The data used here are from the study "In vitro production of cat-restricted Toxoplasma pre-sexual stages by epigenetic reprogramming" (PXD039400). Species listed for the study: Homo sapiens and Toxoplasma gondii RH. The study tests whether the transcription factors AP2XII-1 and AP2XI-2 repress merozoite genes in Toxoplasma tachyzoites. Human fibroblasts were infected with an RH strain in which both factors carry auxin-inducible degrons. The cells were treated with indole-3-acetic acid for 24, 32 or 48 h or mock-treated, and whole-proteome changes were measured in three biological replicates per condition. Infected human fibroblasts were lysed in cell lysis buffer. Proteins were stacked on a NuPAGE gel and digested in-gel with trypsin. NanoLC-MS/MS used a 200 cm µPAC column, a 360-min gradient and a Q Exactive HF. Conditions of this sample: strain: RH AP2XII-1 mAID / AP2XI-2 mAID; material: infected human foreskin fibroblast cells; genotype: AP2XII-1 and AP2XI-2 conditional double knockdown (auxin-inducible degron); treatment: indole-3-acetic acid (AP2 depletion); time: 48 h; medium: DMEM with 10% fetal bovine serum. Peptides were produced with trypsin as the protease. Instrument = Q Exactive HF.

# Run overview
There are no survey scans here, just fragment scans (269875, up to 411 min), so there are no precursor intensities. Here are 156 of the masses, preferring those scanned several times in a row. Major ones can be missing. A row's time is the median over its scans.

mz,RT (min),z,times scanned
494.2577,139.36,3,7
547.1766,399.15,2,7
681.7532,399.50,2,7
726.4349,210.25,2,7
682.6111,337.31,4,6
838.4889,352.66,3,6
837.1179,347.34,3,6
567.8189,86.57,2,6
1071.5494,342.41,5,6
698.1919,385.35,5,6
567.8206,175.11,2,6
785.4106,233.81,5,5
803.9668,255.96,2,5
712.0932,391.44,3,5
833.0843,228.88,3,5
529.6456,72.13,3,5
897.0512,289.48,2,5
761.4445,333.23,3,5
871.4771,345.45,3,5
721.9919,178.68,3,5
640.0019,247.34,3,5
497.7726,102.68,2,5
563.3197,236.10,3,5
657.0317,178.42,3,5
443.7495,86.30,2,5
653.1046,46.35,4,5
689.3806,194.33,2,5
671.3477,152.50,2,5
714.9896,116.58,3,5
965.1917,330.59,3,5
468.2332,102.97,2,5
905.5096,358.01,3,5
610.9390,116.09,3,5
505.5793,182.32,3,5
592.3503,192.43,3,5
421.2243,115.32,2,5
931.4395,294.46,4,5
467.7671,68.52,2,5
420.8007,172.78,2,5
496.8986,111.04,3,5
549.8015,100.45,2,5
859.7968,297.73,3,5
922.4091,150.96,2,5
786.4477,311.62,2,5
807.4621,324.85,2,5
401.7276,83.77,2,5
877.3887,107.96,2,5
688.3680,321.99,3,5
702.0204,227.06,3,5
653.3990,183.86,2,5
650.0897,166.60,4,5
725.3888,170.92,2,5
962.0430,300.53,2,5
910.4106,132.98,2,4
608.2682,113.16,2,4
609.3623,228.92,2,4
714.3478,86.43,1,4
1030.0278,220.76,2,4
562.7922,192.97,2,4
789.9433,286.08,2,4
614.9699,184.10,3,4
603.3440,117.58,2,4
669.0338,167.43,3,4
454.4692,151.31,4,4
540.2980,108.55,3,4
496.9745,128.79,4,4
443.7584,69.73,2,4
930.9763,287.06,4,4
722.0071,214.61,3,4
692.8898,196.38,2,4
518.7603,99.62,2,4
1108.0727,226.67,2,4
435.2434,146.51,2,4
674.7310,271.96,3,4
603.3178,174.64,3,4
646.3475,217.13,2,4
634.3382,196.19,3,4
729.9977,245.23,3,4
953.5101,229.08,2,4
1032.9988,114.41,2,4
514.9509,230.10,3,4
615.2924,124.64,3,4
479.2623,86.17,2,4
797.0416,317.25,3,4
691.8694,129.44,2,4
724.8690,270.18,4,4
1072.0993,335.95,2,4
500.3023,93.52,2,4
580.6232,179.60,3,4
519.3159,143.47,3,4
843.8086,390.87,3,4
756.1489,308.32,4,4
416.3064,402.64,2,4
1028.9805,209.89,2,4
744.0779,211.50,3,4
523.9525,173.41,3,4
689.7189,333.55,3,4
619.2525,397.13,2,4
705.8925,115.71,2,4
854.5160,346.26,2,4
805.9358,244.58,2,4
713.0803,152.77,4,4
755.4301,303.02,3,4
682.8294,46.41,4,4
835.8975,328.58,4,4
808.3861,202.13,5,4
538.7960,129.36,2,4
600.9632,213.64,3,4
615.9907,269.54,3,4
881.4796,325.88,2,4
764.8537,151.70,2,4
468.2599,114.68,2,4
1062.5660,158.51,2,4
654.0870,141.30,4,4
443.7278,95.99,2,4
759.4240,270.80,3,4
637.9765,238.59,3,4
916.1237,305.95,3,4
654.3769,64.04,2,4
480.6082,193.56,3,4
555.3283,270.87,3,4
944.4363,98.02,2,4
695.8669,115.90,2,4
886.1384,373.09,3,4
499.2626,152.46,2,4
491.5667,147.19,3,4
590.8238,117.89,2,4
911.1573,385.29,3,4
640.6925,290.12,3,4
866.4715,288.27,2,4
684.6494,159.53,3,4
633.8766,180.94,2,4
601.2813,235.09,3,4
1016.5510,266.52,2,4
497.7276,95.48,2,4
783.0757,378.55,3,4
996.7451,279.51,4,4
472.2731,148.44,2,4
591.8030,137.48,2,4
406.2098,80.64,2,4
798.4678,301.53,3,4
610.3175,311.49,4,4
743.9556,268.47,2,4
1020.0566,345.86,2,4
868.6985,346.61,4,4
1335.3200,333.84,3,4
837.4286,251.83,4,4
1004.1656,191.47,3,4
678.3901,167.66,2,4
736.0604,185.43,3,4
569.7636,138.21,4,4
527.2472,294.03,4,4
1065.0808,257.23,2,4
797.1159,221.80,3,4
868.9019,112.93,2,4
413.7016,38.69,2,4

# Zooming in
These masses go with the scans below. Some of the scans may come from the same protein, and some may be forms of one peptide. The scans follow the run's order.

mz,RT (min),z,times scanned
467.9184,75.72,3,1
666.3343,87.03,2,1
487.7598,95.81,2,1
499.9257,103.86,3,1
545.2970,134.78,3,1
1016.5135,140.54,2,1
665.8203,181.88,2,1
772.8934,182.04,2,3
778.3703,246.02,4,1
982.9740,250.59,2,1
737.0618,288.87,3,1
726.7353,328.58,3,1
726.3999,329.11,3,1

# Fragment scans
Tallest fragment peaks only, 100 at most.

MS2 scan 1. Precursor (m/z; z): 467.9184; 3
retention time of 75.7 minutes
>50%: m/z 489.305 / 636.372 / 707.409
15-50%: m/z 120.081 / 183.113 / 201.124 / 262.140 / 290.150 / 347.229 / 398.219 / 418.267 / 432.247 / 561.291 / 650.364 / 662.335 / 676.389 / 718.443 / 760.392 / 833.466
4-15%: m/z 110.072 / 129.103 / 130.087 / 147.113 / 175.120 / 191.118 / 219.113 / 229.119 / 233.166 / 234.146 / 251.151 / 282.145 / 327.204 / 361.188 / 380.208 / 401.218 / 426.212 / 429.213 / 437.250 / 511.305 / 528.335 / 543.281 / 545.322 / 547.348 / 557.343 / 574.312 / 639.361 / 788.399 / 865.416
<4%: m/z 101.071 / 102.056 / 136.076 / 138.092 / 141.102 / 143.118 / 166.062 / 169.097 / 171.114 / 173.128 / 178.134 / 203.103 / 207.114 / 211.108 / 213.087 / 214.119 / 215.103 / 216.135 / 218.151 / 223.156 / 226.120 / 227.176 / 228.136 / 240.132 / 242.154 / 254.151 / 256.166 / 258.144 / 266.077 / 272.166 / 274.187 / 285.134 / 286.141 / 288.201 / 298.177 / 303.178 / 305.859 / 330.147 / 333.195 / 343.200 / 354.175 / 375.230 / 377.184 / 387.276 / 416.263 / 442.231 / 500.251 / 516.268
Top candidate: LHFLQTTEGIDK
Assignment confidence: 0.99
Peak assignments: 147.11 y1; 262.14 y2; 432.25 y4; 561.29 y5; 662.34 y6; 251.15 b2; 398.22 b3; 511.31 b4; 639.36 b5; 129.10 y1-H2O; 130.09 y1-NH3; 543.28 y5-H2O; 380.21 b3-H2O; 223.16 a2; 286.14 int GID; 343.20 int LQT; 101.07 immonium Q; 102.06 immonium E; 110.07 immonium H; 120.08 immonium F
Further peaks fit a co-eluting peptide: EVAFAALSK/2 at m/z 468.27, with 229.12 b2; 234.15 y2; 347.23 y3; 418.27 y4; 489.31 y5; 636.37 y6; 707.41 y7

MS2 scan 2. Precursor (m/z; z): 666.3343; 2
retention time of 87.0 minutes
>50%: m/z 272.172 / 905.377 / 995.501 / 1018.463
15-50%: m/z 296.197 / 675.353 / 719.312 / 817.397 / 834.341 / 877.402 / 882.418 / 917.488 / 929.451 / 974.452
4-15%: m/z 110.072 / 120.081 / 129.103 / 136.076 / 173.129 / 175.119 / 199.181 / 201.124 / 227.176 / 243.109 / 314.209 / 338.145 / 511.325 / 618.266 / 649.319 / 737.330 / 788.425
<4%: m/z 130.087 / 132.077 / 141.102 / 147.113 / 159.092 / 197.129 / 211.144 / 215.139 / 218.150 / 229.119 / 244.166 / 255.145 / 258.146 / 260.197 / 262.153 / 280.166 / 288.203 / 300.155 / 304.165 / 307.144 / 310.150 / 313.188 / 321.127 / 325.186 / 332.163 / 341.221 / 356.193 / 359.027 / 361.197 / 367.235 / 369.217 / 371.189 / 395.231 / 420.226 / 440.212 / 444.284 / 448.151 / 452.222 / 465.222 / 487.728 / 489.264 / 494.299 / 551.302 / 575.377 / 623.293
Top candidate: LSLLADTC(cam)ADPR
Assignment confidence: 0.99
Peak assignments: 175.12 y1; 272.17 y2; 618.27 y5; 719.31 y6; 834.34 y7; 905.38 y8; 1018.46 y9; 201.12 b2; 314.21 b3; 255.15 y2-NH3; 296.20 b3-H2O; 173.13 a2; 199.18 int LL-CO; 227.18 int LL; 300.16 int LAD; 448.15 int ADTC(cam)

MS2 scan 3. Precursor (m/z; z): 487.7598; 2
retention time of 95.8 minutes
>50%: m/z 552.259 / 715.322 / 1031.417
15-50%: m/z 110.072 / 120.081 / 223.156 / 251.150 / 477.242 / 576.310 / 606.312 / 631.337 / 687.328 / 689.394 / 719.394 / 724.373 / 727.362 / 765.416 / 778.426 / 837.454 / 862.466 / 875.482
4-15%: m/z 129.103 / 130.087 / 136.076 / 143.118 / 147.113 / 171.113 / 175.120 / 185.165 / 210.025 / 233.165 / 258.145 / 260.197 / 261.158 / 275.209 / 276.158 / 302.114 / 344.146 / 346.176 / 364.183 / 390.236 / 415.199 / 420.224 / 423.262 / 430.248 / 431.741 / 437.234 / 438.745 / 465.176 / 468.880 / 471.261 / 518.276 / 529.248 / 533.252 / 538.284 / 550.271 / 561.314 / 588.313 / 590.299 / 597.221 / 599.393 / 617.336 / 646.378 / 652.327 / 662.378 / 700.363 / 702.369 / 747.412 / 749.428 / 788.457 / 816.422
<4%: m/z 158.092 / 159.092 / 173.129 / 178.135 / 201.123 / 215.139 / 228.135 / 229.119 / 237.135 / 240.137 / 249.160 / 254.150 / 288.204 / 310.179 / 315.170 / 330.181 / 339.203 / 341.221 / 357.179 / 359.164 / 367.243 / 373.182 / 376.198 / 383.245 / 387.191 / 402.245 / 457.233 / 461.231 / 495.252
Top candidate: HIWDYIK
Assignment confidence: 0.99
Peak assignments: 147.11 y1; 260.20 y2; 423.26 y3; 538.28 y4; 724.37 y5; 837.45 y6; 251.15 b2; 437.23 b3; 552.26 b4; 715.32 b5; 129.10 y1-H2O; 130.09 y1-NH3; 223.16 a2; 687.33 a5; 415.20 int IWD; 465.18 int WDY; 110.07 immonium H; 136.08 immonium Y; 159.09 immonium W

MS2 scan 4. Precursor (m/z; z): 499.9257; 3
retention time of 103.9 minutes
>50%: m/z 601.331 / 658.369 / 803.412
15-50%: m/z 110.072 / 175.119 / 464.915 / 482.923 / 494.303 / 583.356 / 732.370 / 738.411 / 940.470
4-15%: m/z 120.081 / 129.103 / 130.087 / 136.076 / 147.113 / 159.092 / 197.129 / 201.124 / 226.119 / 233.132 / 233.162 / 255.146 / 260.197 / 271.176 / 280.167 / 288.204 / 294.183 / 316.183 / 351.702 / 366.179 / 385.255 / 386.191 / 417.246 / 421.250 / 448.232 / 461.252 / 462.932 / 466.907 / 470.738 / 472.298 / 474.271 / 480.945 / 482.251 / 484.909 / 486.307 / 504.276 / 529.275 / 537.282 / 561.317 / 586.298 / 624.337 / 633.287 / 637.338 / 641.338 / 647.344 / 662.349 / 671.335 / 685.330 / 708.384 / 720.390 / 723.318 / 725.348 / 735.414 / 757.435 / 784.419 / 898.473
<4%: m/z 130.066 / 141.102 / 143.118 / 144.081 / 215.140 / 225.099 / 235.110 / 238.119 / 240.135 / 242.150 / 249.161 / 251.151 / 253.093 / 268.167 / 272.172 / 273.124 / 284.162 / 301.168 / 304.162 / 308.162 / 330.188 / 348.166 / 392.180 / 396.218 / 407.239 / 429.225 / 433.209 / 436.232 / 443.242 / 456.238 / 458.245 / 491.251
Top candidate: M(ox)LSPLHAMPSLER
Assignment confidence: 0.99
Peak assignments: 175.12 y1; 304.16 y2; 417.25 y3; 504.28 y4; 601.33 y5; 301.17 y5 2+; 732.37 y6; 803.41 y7; 940.47 y8; 470.74 y8 2+; 197.13 b2-CH4SO; 284.16 b3-CH4SO; 233.13 a2; 110.07 immonium H

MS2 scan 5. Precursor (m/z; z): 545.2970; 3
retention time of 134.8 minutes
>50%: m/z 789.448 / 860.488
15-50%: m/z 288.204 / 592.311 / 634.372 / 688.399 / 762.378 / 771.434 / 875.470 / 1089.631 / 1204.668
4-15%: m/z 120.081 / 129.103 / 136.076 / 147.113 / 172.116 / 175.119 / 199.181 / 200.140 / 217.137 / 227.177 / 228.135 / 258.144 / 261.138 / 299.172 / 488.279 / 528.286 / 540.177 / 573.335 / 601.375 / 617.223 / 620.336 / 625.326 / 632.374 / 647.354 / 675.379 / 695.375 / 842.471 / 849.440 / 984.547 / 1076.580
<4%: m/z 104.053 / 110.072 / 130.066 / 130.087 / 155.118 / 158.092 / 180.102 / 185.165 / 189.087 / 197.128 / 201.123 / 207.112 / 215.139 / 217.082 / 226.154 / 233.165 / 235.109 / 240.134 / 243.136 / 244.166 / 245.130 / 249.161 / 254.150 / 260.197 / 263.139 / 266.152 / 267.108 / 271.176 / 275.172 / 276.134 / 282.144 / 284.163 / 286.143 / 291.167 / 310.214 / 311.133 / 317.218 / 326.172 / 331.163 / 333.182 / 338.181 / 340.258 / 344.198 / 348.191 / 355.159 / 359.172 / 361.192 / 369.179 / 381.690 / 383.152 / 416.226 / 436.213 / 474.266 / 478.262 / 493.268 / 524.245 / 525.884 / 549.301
Top candidate: MINADSTLRPLFQK
Assignment confidence: 0.80
Peak assignments: 147.11 y1; 275.17 y2; 632.37 y5; 1089.63 y9; 1204.67 y10; 695.38 y12 2+; 245.13 b2; 359.17 b3; 129.10 y1-H2O; 130.09 y1-NH3; 258.14 y2-NH3; 217.14 a2; 104.05 immonium M; 120.08 immonium F

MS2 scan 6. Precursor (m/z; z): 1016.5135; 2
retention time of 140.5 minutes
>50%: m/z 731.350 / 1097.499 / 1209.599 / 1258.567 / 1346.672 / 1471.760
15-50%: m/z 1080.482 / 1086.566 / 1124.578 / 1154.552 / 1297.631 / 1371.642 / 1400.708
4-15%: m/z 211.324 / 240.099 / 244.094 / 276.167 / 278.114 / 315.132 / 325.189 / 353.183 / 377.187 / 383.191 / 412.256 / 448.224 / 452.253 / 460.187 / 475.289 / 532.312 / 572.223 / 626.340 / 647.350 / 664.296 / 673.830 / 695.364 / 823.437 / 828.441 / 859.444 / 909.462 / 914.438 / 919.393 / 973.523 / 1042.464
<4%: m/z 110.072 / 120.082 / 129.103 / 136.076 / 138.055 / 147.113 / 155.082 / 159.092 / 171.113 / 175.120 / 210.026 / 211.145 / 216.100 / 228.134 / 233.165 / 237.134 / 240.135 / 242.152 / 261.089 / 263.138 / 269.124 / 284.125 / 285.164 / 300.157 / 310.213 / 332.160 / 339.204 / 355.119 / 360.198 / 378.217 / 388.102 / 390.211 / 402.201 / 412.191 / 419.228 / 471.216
Top candidate: no reliable match

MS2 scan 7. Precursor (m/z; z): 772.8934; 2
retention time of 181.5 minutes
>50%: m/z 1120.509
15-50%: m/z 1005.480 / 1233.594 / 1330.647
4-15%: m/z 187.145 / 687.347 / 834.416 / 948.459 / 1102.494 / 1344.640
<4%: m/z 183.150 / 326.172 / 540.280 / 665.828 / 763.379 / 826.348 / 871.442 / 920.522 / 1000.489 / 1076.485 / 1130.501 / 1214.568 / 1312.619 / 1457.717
Top candidate: TIPIDGNFFTYTR
Assignment confidence: 0.99
Peak assignments: 540.28 y4; 687.35 y5; 834.42 y6; 948.46 y7; 1005.48 y8; 1120.51 y9; 1233.59 y10; 1330.65 y11; 665.83 y11 2+; 1102.49 y9-H2O; 187.15 a2; 326.17 int PID

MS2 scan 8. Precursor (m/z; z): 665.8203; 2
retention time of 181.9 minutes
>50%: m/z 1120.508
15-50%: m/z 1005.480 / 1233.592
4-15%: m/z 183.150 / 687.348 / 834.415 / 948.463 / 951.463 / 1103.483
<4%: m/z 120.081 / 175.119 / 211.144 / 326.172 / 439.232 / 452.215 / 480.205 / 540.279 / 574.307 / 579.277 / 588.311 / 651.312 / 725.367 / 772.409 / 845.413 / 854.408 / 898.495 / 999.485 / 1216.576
Compared with scan 7, the neutral mass is about 214.15 Da lighter. The peaks in common include scan 7's y4, y5, y6, y7, y8, y9 and y10.
Top candidate: PIDGNFFTYTR
Assignment confidence: 0.90
Peak assignments: 175.12 y1; 439.23 y3; 540.28 y4; 687.35 y5; 834.42 y6; 948.46 y7; 1005.48 y8; 1120.51 y9; 1233.59 y10; 211.14 b2; 326.17 b3; 1103.48 y9-NH3; 1216.58 y10-NH3; 480.21 b5-NH3; 183.15 a2; 120.08 immonium F

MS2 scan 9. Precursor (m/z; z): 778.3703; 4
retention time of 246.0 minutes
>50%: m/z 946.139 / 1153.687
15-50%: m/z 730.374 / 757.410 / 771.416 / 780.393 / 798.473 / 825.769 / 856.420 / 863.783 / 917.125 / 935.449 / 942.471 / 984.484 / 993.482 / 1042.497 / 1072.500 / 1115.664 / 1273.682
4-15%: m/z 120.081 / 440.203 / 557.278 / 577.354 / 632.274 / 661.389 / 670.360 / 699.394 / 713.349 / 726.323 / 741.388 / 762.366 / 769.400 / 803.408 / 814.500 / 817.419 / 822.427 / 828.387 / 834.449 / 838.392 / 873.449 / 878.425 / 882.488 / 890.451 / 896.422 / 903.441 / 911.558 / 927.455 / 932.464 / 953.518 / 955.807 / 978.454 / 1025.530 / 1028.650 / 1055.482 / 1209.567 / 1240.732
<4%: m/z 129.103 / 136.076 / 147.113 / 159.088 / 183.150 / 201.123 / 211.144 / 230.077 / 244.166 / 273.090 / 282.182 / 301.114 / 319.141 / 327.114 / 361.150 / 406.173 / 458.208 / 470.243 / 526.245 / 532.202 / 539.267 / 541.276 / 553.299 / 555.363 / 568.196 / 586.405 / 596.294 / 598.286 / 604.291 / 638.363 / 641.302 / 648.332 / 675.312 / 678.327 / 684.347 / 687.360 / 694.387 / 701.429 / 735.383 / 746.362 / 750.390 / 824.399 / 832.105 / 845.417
Top candidate: SPC(cam)IVLADADLDNAVEFAHHGVFYHQGQ
Assignment confidence: 0.99
Peak assignments: 632.27 y5; 878.43 y7; 935.45 y8; 1072.50 y9; 1209.57 y10; 828.39 y14 2+; 978.45 y17 2+; 458.21 b4; 557.28 b5; 670.36 b6; 741.39 b7; 856.42 b8; 927.46 b9; 1042.50 b10; 1055.48 y9-NH3; 327.11 b3-H2O; 440.20 b4-H2O; 539.27 b5-H2O; 120.08 immonium F; 136.08 immonium Y

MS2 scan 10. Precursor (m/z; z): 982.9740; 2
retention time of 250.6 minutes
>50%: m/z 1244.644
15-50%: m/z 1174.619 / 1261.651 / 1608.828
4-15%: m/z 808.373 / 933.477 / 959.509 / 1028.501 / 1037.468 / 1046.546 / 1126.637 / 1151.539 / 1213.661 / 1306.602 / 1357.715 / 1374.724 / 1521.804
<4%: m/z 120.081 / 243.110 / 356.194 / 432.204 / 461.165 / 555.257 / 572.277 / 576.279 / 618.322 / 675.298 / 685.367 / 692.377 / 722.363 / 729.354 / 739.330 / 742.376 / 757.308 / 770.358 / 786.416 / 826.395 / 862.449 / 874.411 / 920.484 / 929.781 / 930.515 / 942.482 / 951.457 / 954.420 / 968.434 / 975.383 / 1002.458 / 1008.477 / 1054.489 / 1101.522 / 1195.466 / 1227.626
Top candidate: ESFDELPTSPPFSWVAR
Assignment confidence: 0.90
Peak assignments: 862.45 y7; 959.51 y8; 1046.55 y9; 1244.64 y11; 1357.72 y12; 942.48 y8-NH3; 1227.63 y11-NH3; 461.17 b4-H2O; 120.08 immonium F

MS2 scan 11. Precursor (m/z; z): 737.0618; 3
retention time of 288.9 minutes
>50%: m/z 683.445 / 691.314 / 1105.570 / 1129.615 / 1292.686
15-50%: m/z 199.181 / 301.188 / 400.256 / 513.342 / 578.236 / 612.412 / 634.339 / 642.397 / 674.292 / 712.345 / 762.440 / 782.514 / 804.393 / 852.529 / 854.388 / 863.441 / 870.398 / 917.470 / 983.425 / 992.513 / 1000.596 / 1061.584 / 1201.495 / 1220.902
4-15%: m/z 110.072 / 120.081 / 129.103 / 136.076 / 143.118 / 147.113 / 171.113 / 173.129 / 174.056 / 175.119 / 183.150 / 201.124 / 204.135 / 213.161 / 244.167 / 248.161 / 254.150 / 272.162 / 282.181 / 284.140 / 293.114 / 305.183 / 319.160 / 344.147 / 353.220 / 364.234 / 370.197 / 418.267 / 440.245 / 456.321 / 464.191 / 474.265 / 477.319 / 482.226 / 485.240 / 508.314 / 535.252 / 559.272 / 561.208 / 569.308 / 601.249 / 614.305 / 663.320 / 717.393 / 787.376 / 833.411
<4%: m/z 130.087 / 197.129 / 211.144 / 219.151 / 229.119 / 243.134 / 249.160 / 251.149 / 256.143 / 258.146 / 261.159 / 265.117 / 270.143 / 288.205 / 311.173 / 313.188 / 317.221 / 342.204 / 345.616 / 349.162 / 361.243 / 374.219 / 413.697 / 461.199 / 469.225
Top candidate: LIPNHDNLYEW(diox)VAVIVGPK
Assignment confidence: 0.90
Peak assignments: 147.11 y1; 244.17 y2; 301.19 y3; 400.26 y4; 513.34 y5; 612.41 y6; 683.45 y7; 782.51 y8; 1000.60 y9; 1129.62 y10; 1292.69 y11; 804.39 b7; 917.47 b8; 129.10 y1-H2O; 130.09 y1-NH3; 787.38 b7-NH3; 199.18 a2; 254.15 int VGP; 349.16 int PNH; 464.19 int PNHD; 578.24 int PNHDN; 691.31 int PNHDNL; 110.07 immonium H; 136.08 immonium Y

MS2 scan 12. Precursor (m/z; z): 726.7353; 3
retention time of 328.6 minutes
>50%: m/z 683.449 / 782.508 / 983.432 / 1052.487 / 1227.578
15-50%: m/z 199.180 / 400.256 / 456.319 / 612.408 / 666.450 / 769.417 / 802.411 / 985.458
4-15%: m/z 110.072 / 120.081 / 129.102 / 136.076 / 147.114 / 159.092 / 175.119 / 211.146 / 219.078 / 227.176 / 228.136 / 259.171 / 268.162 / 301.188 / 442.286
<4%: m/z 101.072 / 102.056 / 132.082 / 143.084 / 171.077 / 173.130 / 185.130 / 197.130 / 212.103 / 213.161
Top candidate: LIPNHDNLYEWVAVIVGPK picked at isotope +1
Assignment confidence: 0.90
Peak assignments: 147.11 y1; 301.19 y3; 400.26 y4; 612.41 y6; 683.45 y7; 782.51 y8; 227.18 b2; 129.10 y1-H2O; 199.18 a2; 211.15 int IP; 212.10 int PN; 213.16 int VI; 228.14 int NL; 102.06 immonium E; 110.07 immonium H; 136.08 immonium Y; 159.09 immonium W

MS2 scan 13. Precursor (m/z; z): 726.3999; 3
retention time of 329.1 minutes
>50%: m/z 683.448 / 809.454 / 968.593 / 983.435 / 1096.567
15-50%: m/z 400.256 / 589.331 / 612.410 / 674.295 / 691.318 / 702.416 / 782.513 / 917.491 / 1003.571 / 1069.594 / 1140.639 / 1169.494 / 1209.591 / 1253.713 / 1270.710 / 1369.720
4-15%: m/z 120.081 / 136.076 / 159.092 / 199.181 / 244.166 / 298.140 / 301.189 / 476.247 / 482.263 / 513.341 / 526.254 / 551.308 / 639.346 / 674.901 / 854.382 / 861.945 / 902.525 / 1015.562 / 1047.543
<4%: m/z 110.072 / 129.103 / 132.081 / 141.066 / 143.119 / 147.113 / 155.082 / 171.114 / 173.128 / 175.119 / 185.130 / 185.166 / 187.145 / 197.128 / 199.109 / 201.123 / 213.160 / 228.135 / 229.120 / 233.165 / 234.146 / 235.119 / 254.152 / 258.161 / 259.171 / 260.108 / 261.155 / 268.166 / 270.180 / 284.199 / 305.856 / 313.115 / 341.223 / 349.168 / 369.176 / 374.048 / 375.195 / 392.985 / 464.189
Compared with scan 11, the neutral mass is about 31.99 Da lighter. Recurring here: that scan's y1, y2, y3, y4, y5, y6, y7 and y8. Shifted by that mass: that scan's y9 to 968.59.
Top candidate: LIPNHDNLYEWVAVIVGPK
Assignment confidence: 0.99
Peak assignments: 147.11 y1; 244.17 y2; 301.19 y3; 400.26 y4; 513.34 y5; 612.41 y6; 683.45 y7; 782.51 y8; 968.59 y9; 917.49 b8; 1209.59 b10; 129.10 y1-H2O; 861.95 y15-NH3 2+; 199.18 a2; 254.15 int VGP; 270.18 int VAV; 284.20 int AVI; 464.19 int PNHD; 691.32 int PNHDNL; 110.07 immonium H; 136.08 immonium Y; 159.09 immonium W

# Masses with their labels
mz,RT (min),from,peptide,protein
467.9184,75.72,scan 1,LHFLQTTEGIDK,"Endoplasmic reticulum oxidoreductin, putative (V4YJ36)"
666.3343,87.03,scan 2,LSLLADTC(cam)ADPR,"Endoplasmic reticulum oxidoreductin, putative (V4YJ36)"
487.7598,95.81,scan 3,HIWDYIK,DNA topoisomerase domain-containing protein (B6KDS1)
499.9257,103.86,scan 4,M(ox)LSPLHAMPSLER,"Endoplasmic reticulum oxidoreductin, putative (V4YJ36)"
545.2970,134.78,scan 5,MINADSTLRPLFQK (uncertain),"DNA topoisomerase domain-containing protein (B6KDS1), if the peptide is right"
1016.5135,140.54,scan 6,unknown,-
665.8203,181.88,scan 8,PIDGNFFTYTR,ALDH1A1
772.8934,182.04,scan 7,TIPIDGNFFTYTR,ALDH1A1
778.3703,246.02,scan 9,SPC(cam)IVLADADLDNAVEFAHHGVFYHQGQ,ALDH1A1
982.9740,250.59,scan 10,ESFDELPTSPPFSWVAR,"Endoplasmic reticulum oxidoreductin, putative (V4YJ36)"
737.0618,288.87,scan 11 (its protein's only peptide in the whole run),LIPNHDNLYEW(diox)VAVIVGPK,Putative ubiquitin conjugating enzyme E2 (A0A7J6K513) (rests on one peptide)
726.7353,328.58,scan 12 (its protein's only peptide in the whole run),LIPNHDNLYEWVAVIVGPK picked at isotope +1,Putative ubiquitin conjugating enzyme E2 (A0A7J6K513) (rests on one peptide)
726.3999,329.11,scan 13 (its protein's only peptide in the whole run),LIPNHDNLYEWVAVIVGPK,Putative ubiquitin conjugating enzyme E2 (A0A7J6K513) (rests on one peptide)

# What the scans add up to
- Scans 1, 2, 4 and 10: 4 peptides of Endoplasmic reticulum oxidoreductin, putative (BN1205_007390, V4YJ36, Toxoplasma gondii). These scans cover residues 64-80, 142-153, 461-472 and 499-511 of its 587 residues.
- Scans 7, 8 and 9: 3 peptides of Aldehyde dehydrogenase 1A1 (ALDH1A1, P00352, Homo sapiens). These scans cover residues 144-156 and 274-301 of its 501 residues.